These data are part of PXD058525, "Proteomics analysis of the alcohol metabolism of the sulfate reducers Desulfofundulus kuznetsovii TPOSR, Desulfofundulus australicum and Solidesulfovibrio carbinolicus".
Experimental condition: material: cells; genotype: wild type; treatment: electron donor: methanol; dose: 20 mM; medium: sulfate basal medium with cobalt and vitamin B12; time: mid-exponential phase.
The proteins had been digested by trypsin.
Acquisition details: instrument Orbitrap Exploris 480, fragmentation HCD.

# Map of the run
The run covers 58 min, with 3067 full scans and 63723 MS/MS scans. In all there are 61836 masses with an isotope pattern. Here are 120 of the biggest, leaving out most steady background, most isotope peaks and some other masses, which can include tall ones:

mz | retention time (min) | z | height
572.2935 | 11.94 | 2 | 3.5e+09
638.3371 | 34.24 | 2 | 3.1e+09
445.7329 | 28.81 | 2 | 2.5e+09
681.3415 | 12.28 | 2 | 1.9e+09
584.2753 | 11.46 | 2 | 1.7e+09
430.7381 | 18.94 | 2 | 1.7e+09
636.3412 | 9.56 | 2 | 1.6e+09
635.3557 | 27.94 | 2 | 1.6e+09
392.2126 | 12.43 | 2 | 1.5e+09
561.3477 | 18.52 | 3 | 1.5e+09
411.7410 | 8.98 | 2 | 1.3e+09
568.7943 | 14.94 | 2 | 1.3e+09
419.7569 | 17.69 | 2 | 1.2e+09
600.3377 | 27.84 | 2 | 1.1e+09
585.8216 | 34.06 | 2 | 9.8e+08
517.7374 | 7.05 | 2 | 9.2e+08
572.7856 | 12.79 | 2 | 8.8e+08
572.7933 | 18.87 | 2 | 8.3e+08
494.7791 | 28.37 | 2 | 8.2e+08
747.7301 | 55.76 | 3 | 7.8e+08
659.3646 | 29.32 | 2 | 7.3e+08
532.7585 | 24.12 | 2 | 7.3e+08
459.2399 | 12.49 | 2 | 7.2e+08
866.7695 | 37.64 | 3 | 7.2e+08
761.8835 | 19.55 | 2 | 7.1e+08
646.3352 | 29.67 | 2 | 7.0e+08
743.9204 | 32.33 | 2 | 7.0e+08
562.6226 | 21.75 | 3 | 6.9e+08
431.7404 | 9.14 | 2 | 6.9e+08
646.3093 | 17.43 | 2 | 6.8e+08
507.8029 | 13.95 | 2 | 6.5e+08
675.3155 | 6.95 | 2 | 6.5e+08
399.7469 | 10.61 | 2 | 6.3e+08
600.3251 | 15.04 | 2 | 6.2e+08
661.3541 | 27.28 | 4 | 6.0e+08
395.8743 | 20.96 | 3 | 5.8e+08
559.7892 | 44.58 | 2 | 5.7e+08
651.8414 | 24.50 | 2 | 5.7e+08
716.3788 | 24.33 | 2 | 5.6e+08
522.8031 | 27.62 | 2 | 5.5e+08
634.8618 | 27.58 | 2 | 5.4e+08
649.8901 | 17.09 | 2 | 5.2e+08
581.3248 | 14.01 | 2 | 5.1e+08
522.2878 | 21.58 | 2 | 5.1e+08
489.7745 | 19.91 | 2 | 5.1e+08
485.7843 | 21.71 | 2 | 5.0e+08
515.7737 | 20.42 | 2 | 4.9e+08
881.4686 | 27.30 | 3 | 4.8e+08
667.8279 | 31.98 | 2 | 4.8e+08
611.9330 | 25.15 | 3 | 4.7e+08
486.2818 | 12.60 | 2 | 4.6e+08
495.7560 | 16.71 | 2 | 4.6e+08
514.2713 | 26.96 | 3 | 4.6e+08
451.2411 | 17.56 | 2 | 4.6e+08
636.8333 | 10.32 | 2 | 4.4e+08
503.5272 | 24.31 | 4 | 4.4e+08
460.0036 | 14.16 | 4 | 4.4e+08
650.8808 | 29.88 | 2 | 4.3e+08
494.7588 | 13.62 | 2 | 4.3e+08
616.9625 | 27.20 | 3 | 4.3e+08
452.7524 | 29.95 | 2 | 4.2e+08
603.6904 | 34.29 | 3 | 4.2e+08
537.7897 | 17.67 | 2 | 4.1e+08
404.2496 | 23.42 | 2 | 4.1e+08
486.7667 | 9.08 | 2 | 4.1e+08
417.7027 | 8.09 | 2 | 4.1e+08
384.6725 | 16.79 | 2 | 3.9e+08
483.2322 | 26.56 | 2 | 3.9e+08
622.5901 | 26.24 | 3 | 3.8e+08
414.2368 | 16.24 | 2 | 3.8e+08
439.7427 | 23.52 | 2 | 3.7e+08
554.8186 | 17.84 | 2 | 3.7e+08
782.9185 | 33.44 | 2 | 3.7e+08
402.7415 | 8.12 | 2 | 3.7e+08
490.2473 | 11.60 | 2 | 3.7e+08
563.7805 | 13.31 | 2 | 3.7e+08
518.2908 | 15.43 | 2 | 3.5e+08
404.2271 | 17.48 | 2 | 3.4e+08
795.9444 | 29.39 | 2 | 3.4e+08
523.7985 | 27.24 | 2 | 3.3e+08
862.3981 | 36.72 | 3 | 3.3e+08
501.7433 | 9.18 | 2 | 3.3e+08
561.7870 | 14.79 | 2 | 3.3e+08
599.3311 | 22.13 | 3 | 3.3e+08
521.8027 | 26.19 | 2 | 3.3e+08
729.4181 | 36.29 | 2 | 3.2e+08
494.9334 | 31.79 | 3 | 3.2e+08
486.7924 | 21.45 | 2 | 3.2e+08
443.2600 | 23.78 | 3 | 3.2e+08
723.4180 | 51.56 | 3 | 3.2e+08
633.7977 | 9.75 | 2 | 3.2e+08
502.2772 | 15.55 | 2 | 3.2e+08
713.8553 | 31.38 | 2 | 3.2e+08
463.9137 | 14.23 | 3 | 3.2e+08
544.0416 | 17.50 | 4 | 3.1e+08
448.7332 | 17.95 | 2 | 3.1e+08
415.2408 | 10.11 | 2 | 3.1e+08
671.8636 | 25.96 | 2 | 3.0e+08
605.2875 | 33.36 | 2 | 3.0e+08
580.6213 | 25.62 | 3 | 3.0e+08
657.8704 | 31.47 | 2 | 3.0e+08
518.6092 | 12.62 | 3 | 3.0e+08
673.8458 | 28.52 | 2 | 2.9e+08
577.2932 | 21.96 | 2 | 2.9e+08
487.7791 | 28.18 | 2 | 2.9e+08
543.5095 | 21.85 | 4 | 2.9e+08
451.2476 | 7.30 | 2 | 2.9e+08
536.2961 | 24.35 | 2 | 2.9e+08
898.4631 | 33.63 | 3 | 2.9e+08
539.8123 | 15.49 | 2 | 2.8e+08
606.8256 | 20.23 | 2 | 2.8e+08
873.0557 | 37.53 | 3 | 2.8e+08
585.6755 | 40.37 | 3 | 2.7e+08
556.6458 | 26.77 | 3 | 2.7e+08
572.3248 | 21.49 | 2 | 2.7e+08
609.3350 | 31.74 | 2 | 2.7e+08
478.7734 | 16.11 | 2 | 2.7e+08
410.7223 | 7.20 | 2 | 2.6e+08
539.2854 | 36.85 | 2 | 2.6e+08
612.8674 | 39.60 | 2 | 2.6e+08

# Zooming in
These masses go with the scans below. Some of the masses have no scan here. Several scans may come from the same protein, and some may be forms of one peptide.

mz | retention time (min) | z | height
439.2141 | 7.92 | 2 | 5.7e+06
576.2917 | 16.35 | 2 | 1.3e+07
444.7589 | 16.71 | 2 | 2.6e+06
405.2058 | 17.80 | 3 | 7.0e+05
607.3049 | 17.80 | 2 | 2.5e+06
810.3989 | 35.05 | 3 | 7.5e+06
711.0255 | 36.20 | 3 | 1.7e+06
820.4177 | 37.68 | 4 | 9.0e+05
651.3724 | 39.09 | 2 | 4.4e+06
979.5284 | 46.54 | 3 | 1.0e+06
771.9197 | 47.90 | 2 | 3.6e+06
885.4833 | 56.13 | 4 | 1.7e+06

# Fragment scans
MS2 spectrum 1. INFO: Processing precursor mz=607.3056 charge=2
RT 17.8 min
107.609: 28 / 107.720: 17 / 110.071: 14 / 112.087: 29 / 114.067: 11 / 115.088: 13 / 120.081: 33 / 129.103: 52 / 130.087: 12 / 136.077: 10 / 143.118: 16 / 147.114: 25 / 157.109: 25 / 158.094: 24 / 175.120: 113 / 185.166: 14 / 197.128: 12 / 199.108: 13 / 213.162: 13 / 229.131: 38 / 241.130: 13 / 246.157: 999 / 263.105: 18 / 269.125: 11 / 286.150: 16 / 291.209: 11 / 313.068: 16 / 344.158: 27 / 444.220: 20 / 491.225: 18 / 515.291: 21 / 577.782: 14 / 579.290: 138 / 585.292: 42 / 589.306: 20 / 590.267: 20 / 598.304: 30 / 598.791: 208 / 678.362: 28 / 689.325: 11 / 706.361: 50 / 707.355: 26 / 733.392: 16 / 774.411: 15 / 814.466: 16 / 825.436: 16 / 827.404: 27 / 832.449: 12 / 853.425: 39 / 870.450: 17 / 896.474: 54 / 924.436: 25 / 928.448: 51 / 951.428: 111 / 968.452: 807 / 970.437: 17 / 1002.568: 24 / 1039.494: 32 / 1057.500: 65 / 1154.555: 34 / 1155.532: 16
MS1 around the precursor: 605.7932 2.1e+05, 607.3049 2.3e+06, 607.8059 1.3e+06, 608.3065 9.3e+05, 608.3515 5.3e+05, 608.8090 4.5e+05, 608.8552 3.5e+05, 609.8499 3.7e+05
Possible sequences:
#1 RETGYVFDAR (almost certain)
From: 2-oxoacid:acceptor oxidoreductase subunit alpha (C3Y92_08000, A0A4P6HKM0, Solidesulfovibrio carbinolicus)
Labelled peaks: {"112.087": "imm R-NH3", "120.081": "imm F", "136.077": "imm Y", "157.109": "y1-H2O", "158.094": "y1-NH3", "175.120": "y1", "229.131": "y2-NH3", "246.157": "y2", "263.105": "internal-FD", "269.125": "b2-NH3", "286.150": "b2", "344.158": "y3-NH3", "444.220": "b4", "491.225": "y4-NH3", "589.306": "y5-H2O", "590.267": "b5-NH3", "598.304": "parent-H2O^2", "598.791": "parent-NH3^2", "678.362": "a6", "689.325": "b6-NH3", "706.361": "b6", "827.404": "y7", "853.425": "b7", "928.448": "y8", "951.428": "b8-NH3", "968.452": "b8", "1039.494": "b9", "1057.500": "y9"}

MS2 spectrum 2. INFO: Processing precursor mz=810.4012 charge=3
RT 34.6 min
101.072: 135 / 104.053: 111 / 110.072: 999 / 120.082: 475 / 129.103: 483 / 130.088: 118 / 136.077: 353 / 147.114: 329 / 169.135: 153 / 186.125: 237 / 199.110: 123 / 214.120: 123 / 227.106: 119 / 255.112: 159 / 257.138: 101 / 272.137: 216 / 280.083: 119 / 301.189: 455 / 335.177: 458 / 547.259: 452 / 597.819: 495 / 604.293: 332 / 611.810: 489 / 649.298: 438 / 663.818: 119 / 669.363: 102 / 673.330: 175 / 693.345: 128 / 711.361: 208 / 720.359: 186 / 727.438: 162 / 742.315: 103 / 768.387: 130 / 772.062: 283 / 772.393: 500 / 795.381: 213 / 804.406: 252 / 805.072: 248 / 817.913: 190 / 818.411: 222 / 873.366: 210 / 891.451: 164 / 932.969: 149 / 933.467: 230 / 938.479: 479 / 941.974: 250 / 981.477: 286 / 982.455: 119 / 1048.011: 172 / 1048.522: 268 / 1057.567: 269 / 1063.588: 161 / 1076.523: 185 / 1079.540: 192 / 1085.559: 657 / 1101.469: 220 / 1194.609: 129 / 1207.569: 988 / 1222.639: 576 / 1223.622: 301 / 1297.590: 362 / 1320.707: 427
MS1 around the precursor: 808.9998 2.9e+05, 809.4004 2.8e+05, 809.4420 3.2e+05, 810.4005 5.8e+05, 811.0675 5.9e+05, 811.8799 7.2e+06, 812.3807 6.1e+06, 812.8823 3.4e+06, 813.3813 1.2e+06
Possible sequences:
#1 DRPWVGVQFHPESVFTPDGMK (almost certain)
From: Type 1 glutamine amidotransferase (C3Y92_17750, A0A4P6I4Q5, Solidesulfovibrio carbinolicus)
Labelled peaks: {"101.072": "imm Q", "104.053": "imm M", "110.072": "imm H", "120.082": "imm F", "129.103": "y1-H2O", "130.088": "y1-NH3", "147.114": "y1", "199.110": "internal-TP", "227.106": "internal-PE", "255.112": "b2-NH3", "272.137": "b2", "335.177": "y3", "547.259": "y5", "604.293": "y11^2", "611.810": "b10^2", "663.818": "y12-H2O^2", "693.345": "b6-H2O", "711.361": "b6", "768.387": "b13^2", "772.062": "y20^3", "772.393": "y20^3 M+1", "795.381": "y7", "804.406": "parent-H2O^3", "817.913": "b14^2", "818.411": "b14^2 M+1", "891.451": "b15^2", "932.969": "b16-H2O^2", "933.467": "b16-NH3^2", "938.479": "b8", "941.974": "b16^2", "981.477": "y9", "1048.011": "b18^2", "1057.567": "a9", "1076.523": "b19^2", "1079.540": "y19^2", "1085.559": "b9", "1207.569": "y11"}

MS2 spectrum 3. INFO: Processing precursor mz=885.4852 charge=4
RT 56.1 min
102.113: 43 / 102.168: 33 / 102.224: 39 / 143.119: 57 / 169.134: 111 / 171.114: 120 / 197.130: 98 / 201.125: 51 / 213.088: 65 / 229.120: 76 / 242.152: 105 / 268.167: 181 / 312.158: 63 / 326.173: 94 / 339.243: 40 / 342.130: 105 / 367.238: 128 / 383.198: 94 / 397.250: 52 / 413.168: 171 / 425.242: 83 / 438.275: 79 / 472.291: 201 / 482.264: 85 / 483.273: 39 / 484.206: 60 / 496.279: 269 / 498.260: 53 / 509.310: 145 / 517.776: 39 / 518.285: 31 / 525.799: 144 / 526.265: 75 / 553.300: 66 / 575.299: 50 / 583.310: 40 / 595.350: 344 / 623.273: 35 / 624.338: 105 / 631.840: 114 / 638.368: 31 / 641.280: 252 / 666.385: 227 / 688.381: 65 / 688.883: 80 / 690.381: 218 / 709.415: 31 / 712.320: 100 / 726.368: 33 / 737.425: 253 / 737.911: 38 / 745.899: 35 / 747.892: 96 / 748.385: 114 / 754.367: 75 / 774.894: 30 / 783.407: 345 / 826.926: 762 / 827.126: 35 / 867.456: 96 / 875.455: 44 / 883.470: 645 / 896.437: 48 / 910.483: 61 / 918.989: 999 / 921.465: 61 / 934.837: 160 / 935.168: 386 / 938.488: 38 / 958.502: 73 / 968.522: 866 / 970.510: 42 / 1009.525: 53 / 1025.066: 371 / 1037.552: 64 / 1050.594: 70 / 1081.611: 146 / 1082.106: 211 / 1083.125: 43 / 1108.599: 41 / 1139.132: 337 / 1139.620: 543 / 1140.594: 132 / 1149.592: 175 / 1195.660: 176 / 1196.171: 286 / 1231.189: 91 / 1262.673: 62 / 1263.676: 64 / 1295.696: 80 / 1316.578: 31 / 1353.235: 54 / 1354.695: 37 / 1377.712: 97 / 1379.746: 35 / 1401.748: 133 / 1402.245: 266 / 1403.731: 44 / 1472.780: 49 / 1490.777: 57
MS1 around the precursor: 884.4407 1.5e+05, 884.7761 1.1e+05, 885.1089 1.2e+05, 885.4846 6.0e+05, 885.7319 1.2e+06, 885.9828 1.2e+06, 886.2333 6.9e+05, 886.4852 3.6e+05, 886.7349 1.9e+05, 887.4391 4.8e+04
Possible sequences:
#1 IDPVAVAAPDEAIDLLVALSADTLDIHRGDLSPR (almost certain)
From: 2-oxoacid:acceptor oxidoreductase subunit alpha (C3Y92_08000, A0A4P6HKM0, Solidesulfovibrio carbinolicus)
Labelled peaks: {"143.119": "internal-VA-CO", "169.134": "internal-PV-CO", "171.114": "internal-VA", "197.130": "internal-PV", "201.125": "a2", "213.088": "internal-DP", "229.120": "b2", "242.152": "internal-AVA", "268.167": "internal-PVA", "312.158": "internal-DPV", "326.173": "b3", "342.130": "internal-PDE", "367.238": "internal-PVAV", "383.198": "internal-DPVA", "397.250": "a4", "413.168": "internal-APDE", "425.242": "b4", "438.275": "internal-PVAVA", "472.291": "y4", "496.279": "b5", "509.310": "internal-PVAVAA", "525.799": "y9^2", "583.310": "y10^2", "595.350": "b6", "641.280": "internal-PDEAID", "666.385": "b7", "690.381": "y12^2", "737.425": "b8", "747.892": "y13^2", "774.894": "y14-NH3^2", "783.407": "y14^2", "826.926": "y15^2", "883.470": "y16^2", "910.483": "y17-NH3^2", "918.989": "y17^2", "934.837": "y26^3", "935.168": "y26^3 M+1", "958.502": "y27^3", "968.522": "y18^2", "1025.066": "y19^2", "1050.594": "y9", "1081.611": "y20^2", "1082.106": "y20^2 M+1", "1139.132": "y21^2", "1149.592": "b12", "1195.660": "y22^2", "1196.171": "y22^2 M+1", "1231.189": "y23^2", "1262.673": "b13", "1263.676": "b13 M+1", "1295.696": "y24^2", "1353.235": "y25^2", "1377.712": "b14", "1379.746": "y12", "1401.748": "y26^2", "1402.245": "y26^2 M+1", "1472.780": "y28^2", "1490.777": "b15"}

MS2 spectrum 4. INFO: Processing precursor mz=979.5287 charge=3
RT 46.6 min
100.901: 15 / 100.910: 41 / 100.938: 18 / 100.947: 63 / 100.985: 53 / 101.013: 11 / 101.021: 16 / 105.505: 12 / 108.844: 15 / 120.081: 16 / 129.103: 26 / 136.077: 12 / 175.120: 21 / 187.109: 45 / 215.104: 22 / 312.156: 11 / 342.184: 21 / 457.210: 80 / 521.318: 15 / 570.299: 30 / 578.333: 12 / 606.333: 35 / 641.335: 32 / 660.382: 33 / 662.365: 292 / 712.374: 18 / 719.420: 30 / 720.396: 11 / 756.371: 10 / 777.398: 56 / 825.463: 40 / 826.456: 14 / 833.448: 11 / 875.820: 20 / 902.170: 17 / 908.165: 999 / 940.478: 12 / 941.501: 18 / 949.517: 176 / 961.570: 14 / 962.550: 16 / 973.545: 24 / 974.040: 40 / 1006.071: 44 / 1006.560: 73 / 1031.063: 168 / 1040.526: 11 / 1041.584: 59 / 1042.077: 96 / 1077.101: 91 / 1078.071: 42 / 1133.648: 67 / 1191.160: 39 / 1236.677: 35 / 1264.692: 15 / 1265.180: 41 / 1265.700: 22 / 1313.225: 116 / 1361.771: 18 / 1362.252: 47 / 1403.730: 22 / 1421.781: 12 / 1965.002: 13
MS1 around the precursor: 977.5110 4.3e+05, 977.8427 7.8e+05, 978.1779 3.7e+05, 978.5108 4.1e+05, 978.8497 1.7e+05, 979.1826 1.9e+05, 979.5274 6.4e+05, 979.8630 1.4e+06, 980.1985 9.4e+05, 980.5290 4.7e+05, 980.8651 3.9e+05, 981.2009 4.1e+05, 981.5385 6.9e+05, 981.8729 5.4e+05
Possible sequences:
#1 DVPPFDLAALPAVARPLTTVDDPAGYVR (almost certain)
From: 2-oxoacid:acceptor oxidoreductase subunit alpha (C3Y92_08000, A0A4P6HKM0, Solidesulfovibrio carbinolicus)
Labelled peaks: {"120.081": "imm F", "136.077": "imm Y", "175.120": "y1", "187.109": "a2", "215.104": "b2", "312.156": "b3", "342.184": "internal-PPF", "457.210": "internal-PPFD", "570.299": "internal-PPFDL", "641.335": "internal-PPFDLA", "662.365": "y6", "777.398": "y7", "875.820": "y25^3", "908.165": "y26^3", "949.517": "y18^2", "973.545": "b19^2", "974.040": "b19^2 M+1", "1006.071": "y19^2", "1041.584": "y20^2", "1042.077": "y20^2 M+1", "1077.101": "y21^2", "1133.648": "y22^2", "1191.160": "y23^2", "1264.692": "y24^2", "1313.225": "y25^2", "1361.771": "y26^2", "1403.730": "y13"}

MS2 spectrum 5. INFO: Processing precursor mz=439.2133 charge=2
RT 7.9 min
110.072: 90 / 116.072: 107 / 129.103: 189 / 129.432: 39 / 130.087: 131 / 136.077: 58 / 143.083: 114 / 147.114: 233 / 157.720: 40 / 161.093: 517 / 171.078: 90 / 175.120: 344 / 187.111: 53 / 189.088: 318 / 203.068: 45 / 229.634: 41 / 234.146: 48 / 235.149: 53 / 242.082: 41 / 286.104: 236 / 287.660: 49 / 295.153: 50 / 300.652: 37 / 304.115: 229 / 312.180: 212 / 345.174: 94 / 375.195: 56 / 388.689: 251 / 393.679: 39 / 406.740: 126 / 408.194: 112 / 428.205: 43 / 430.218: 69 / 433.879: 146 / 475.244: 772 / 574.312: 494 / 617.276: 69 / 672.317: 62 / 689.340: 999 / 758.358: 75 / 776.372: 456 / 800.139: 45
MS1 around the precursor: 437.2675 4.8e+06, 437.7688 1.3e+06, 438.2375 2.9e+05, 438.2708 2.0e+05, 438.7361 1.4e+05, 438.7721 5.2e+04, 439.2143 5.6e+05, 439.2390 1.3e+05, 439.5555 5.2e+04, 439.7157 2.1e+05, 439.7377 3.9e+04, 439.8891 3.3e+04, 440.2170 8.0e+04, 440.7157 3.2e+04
Possible sequences:
#1 TSDVYHR (almost certain)
From: Type 1 glutamine amidotransferase (C3Y92_17750, A0A4P6I4Q5, Solidesulfovibrio carbinolicus)
Labelled peaks: {"110.072": "imm H", "136.077": "imm Y", "161.093": "a2", "171.078": "b2-H2O", "175.120": "y1", "189.088": "b2", "203.068": "internal-SD", "286.104": "b3-H2O", "287.660": "y4^2", "295.153": "y2-NH3", "304.115": "b3", "312.180": "y2", "345.174": "y5^2", "388.689": "y6^2", "475.244": "y3", "574.312": "y4", "672.317": "y5-NH3", "689.340": "y5", "758.358": "y6-H2O", "776.372": "y6"}

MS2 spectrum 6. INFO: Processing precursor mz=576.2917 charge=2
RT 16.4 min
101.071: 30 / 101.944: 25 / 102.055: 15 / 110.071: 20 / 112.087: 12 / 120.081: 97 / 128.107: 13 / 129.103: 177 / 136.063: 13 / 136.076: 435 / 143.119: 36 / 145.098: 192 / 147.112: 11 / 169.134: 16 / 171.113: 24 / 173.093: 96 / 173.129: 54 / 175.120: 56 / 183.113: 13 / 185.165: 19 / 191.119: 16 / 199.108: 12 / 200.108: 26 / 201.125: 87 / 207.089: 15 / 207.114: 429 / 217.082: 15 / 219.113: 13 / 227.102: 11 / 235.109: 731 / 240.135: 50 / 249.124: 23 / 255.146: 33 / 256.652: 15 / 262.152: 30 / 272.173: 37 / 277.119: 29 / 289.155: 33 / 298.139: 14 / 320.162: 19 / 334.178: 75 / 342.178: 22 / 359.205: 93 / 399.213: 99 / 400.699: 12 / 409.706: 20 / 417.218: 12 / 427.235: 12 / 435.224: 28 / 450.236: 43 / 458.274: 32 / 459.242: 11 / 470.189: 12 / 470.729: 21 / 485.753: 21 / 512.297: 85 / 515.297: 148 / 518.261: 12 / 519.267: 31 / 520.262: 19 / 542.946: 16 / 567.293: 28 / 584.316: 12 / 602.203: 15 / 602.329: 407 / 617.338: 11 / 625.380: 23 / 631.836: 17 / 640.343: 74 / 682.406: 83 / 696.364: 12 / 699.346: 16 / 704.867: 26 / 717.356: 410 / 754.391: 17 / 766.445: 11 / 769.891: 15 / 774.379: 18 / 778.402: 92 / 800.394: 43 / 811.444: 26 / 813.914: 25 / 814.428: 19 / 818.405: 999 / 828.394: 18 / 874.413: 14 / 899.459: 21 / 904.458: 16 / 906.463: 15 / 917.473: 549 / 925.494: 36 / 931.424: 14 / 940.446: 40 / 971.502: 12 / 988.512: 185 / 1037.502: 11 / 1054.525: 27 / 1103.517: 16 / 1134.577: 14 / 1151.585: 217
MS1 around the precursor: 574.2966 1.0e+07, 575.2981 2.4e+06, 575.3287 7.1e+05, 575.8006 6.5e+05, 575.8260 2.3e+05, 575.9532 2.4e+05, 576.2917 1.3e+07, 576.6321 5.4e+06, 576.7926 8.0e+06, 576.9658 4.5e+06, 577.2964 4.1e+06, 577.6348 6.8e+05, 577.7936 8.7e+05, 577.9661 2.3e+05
Possible sequences:
#1 YAVTDSGVSPR (almost certain)
From: 2-oxoacid:acceptor oxidoreductase subunit alpha (C3Y92_08000, A0A4P6HKM0, Solidesulfovibrio carbinolicus)
Labelled peaks: {"112.087": "imm R-NH3", "136.076": "imm Y", "143.119": "internal-AV-CO", "171.113": "internal-AV", "173.129": "internal-VT-CO", "175.120": "y1", "183.113": "internal-VT-H2O", "201.125": "internal-VT", "207.114": "a2", "217.082": "internal-TD", "235.109": "b2", "255.146": "y2-NH3", "272.173": "y2", "334.178": "b3", "342.178": "y3-NH3", "359.205": "y3", "400.699": "y8-H2O^2", "409.706": "y8^2", "417.218": "b4-H2O", "435.224": "b4", "450.236": "y9-H2O^2", "458.274": "y4", "459.242": "y9^2", "485.753": "y10-H2O^2", "515.297": "y5", "584.316": "y6-H2O", "602.329": "y6", "699.346": "y7-H2O", "717.356": "y7", "800.394": "y8-H2O", "818.405": "y8", "899.459": "y9-H2O", "917.473": "y9", "988.512": "y10"}

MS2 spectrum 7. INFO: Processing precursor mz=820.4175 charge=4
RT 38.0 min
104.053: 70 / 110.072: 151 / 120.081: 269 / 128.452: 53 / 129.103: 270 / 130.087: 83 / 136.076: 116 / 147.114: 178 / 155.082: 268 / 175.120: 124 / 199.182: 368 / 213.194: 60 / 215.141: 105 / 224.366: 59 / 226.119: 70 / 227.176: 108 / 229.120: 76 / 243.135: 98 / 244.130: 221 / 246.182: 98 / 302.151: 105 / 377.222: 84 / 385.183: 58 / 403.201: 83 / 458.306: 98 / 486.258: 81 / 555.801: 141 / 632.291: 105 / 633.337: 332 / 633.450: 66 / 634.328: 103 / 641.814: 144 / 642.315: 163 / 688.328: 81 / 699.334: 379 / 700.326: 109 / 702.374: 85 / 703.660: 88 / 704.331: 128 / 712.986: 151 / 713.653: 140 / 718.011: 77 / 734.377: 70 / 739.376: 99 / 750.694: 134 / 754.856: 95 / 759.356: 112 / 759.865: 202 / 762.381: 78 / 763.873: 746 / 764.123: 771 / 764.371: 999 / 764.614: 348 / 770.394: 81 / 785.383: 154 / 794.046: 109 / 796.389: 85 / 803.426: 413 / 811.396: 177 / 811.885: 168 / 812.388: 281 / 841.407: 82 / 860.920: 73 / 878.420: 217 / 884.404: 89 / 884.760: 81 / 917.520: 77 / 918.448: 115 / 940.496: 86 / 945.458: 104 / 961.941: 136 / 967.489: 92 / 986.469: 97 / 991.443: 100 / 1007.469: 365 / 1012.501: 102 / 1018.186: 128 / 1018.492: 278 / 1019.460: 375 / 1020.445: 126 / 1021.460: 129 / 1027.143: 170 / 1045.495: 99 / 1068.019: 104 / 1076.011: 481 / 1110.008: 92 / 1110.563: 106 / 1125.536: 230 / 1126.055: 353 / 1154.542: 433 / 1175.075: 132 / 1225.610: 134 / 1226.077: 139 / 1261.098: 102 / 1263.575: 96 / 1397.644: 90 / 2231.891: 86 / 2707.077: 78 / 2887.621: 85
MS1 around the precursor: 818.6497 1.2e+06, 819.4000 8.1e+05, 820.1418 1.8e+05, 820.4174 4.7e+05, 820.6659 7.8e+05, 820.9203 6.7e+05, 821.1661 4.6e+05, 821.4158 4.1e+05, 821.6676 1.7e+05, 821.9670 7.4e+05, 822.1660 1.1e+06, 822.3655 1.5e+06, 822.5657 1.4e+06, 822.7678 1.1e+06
Possible sequences:
#1 LLPGFTEATVVLDSDEHTQDGHITEDLAVR (almost certain)
From: 2-oxoacid:acceptor oxidoreductase subunit alpha (C3Y92_08000, A0A4P6HKM0, Solidesulfovibrio carbinolicus)
Labelled peaks: {"110.072": "imm H", "120.081": "imm F", "175.120": "y1", "199.182": "a2", "227.176": "b2", "302.151": "internal-PGF", "403.201": "internal-PGFT", "458.306": "y4", "555.801": "y10^2", "702.374": "y6", "750.694": "y20^3", "763.873": "y28^4", "764.123": "y28^4 M+1", "764.371": "y28^4 M+2", "796.389": "y14^2", "803.426": "y7", "860.920": "y15^2", "918.448": "y16^2", "961.941": "y17^2", "1018.492": "b19-H2O^2", "1019.460": "y18^2", "1076.011": "y19^2", "1125.536": "y20^2", "1175.075": "y21^2", "1225.610": "y11", "1261.098": "y23^2"}

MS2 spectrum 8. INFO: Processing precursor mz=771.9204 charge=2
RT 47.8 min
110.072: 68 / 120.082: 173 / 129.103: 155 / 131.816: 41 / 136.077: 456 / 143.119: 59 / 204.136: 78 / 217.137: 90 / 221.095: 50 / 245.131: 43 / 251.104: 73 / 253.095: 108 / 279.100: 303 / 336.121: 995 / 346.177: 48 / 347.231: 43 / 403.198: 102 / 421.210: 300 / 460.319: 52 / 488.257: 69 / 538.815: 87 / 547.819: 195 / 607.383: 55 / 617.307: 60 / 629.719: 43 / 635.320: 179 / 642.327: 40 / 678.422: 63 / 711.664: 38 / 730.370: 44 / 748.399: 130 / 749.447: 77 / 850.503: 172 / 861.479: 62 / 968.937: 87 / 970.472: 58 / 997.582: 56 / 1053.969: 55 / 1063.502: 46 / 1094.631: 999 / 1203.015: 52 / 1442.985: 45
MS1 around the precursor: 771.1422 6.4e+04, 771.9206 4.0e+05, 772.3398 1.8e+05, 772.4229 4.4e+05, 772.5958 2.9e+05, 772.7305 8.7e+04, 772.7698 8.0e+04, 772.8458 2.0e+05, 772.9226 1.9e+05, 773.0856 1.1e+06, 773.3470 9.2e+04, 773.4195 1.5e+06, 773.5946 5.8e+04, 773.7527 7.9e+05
Possible sequences:
#1 YDGLPFTAAFILSK (almost certain)
From: 2-oxoacid:acceptor oxidoreductase subunit alpha (C3Y92_08000, A0A4P6HKM0, Solidesulfovibrio carbinolicus)
Labelled peaks: {"120.082": "imm F", "129.103": "y1-H2O", "136.077": "imm Y", "245.131": "internal-PF", "251.104": "a2", "279.100": "b2", "336.121": "b3", "346.177": "internal-PFT", "347.231": "y3", "460.319": "y4", "488.257": "internal-PFTAA", "538.815": "y10-H2O^2", "547.819": "y10^2", "607.383": "y5", "635.320": "internal-PFTAAF", "678.422": "y6", "850.503": "y8", "997.582": "y9", "1094.631": "y10"}

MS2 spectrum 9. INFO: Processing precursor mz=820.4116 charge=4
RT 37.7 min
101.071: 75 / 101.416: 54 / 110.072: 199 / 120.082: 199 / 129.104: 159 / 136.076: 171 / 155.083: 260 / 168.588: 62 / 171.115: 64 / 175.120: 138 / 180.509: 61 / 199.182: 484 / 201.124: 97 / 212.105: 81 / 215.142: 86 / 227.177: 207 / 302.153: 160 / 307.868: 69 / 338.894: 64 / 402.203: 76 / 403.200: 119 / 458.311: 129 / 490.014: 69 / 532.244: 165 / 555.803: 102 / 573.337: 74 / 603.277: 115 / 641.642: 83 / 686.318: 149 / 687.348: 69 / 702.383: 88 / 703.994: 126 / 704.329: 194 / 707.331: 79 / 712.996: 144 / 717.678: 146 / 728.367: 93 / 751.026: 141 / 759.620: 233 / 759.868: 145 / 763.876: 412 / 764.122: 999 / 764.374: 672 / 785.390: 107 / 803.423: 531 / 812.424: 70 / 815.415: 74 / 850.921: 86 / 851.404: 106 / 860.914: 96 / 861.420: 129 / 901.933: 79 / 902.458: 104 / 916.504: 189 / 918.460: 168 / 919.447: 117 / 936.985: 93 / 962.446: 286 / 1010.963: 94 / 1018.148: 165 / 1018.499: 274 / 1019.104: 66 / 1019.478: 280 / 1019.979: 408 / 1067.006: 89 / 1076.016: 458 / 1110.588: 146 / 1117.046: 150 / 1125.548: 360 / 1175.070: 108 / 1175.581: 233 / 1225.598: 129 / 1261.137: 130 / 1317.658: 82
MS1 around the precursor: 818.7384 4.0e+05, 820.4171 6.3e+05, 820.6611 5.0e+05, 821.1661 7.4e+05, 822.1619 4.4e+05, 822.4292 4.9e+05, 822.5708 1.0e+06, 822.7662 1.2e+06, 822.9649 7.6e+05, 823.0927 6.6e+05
The same precursor as scan 7 and at about the same time. Recurring here: scan 7's y10^2, y11, y15^2, y18^2, y19^2, y20^2, y21^2 and y28^4.
Possible sequences:
#1 LLPGFTEATVVLDSDEHTQDGHITEDLAVR (almost certain)
From: 2-oxoacid:acceptor oxidoreductase subunit alpha (C3Y92_08000, A0A4P6HKM0, Solidesulfovibrio carbinolicus)
Labelled peaks: {"101.071": "imm Q", "110.072": "imm H", "120.082": "imm F", "175.120": "y1", "199.182": "a2", "227.177": "b2", "302.153": "internal-PGF", "403.200": "internal-PGFT", "458.311": "y4", "532.244": "internal-PGFTE", "555.803": "y10^2", "573.337": "y5", "603.277": "internal-PGFTEA", "641.642": "y17^3", "702.383": "y6", "717.678": "y19^3", "763.876": "y28^4", "764.122": "y28^4 M+1", "764.374": "y28^4 M+2", "803.423": "y7", "860.914": "y15^2", "861.420": "y15^2 M+1", "916.504": "y8", "1010.963": "y18-NH3^2", "1018.148": "y28^3", "1018.499": "b19-H2O^2", "1019.478": "y18^2", "1019.979": "y18^2 M+1", "1067.006": "y19-H2O^2", "1076.016": "y19^2", "1110.588": "y10", "1117.046": "y20-NH3^2", "1125.548": "y20^2", "1175.070": "y21^2", "1175.581": "y21^2 M+1", "1225.598": "y11", "1261.137": "y23^2"}

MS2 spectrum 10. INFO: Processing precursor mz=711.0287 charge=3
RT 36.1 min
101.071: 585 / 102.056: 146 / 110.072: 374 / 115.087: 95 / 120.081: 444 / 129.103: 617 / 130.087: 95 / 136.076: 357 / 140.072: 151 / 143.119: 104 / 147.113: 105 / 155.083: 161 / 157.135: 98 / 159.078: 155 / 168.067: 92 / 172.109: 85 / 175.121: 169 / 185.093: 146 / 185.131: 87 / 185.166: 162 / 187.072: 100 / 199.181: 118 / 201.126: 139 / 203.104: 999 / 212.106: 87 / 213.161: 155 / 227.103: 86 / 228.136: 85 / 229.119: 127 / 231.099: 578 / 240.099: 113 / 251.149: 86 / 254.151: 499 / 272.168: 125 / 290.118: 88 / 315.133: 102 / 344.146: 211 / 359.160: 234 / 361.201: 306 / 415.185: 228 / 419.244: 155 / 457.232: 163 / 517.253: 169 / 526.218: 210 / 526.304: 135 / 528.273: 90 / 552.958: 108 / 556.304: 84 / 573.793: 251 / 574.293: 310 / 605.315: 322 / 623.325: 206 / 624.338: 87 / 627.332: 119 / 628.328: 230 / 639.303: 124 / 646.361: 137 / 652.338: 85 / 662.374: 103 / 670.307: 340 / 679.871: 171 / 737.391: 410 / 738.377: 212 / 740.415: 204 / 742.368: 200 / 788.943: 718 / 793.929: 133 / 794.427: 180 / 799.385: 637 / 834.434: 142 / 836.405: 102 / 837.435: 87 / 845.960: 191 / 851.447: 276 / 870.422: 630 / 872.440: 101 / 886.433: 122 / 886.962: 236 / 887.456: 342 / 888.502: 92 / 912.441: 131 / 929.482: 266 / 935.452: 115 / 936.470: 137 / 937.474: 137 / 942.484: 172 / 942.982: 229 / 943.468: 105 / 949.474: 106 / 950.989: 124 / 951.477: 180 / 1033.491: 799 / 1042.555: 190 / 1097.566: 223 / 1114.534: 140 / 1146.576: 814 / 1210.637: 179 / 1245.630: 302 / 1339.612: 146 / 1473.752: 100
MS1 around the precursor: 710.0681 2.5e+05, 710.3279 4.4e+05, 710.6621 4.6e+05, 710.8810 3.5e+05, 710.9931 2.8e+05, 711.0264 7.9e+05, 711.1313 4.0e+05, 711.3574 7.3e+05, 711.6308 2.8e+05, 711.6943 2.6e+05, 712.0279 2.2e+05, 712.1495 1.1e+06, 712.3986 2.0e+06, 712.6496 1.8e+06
Possible sequences:
#1 TEQADLDLVLYAGHGEFPR (almost certain)
From: 2-oxoacid:acceptor oxidoreductase subunit alpha (C3Y92_08000, A0A4P6HKM0, Solidesulfovibrio carbinolicus)
Labelled peaks: {"101.071": "imm Q", "102.056": "imm E", "110.072": "imm H", "120.081": "imm F", "136.076": "imm Y", "159.078": "internal-AD-CO", "175.121": "y1", "185.166": "internal-LV-CO", "187.072": "internal-AD", "201.126": "internal-DL-CO", "203.104": "a2", "213.161": "internal-LV", "229.119": "internal-DL", "231.099": "b2", "272.168": "y2", "315.133": "internal-QAD", "344.146": "internal-DLD", "359.160": "b3", "415.185": "internal-ADLD", "419.244": "y3", "457.232": "internal-DLDL", "517.253": "y9^2", "573.793": "y10^2", "574.293": "y10^2 M+1", "605.315": "y5", "623.325": "y11^2", "679.871": "y12^2", "737.391": "y13^2", "742.368": "y6", "793.929": "y14^2", "794.427": "y14^2 M+1", "799.385": "y7", "851.447": "y15^2", "870.422": "y8", "886.433": "b8", "886.962": "y16^2", "887.456": "y16^2 M+1", "942.484": "y17-NH3^2", "942.982": "y17-NH3^2 M+1", "950.989": "y17^2", "1033.491": "y9", "1146.576": "y10", "1245.630": "y11", "1473.752": "y13"}

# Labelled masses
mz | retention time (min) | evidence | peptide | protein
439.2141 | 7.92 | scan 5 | TSDVYHR | Type 1 glutamine amidotransferase (A0A4P6I4Q5)
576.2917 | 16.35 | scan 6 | YAVTDSGVSPR | 2-oxoacid:acceptor oxidoreductase subunit alpha (A0A4P6HKM0)
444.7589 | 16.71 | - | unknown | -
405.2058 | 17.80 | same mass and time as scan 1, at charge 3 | RETGYVFDAR | 2-oxoacid:acceptor oxidoreductase subunit alpha (A0A4P6HKM0)
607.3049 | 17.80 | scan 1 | RETGYVFDAR | 2-oxoacid:acceptor oxidoreductase subunit alpha (A0A4P6HKM0)
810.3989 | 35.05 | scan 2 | DRPWVGVQFHPESVFTPDGMK | Type 1 glutamine amidotransferase (A0A4P6I4Q5)
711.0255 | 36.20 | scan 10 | TEQADLDLVLYAGHGEFPR | 2-oxoacid:acceptor oxidoreductase subunit alpha (A0A4P6HKM0)
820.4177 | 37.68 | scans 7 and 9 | LLPGFTEATVVLDSDEHTQDGHITEDLAVR | 2-oxoacid:acceptor oxidoreductase subunit alpha (A0A4P6HKM0)
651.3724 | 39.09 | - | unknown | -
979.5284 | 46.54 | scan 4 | DVPPFDLAALPAVARPLTTVDDPAGYVR | 2-oxoacid:acceptor oxidoreductase subunit alpha (A0A4P6HKM0)
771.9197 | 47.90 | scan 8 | YDGLPFTAAFILSK | 2-oxoacid:acceptor oxidoreductase subunit alpha (A0A4P6HKM0)
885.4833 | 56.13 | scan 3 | IDPVAVAAPDEAIDLLVALSADTLDIHRGDLSPR | 2-oxoacid:acceptor oxidoreductase subunit alpha (A0A4P6HKM0)

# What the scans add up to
- Scans 1, 3, 4, 6, 7, 8, 9 and 10: 7 peptides of 2-oxoacid:acceptor oxidoreductase subunit alpha (C3Y92_08000, A0A4P6HKM0, Solidesulfovibrio carbinolicus). These scans cover residues 57-90, 303-321, 364-432, 532-541 and 545-558 of its 564 residues.
- Scans 2 and 5: 2 peptides of Type 1 glutamine amidotransferase (C3Y92_17750, A0A4P6I4Q5, Solidesulfovibrio carbinolicus). These scans cover residues 105-111 and 160-180 of its 190 residues.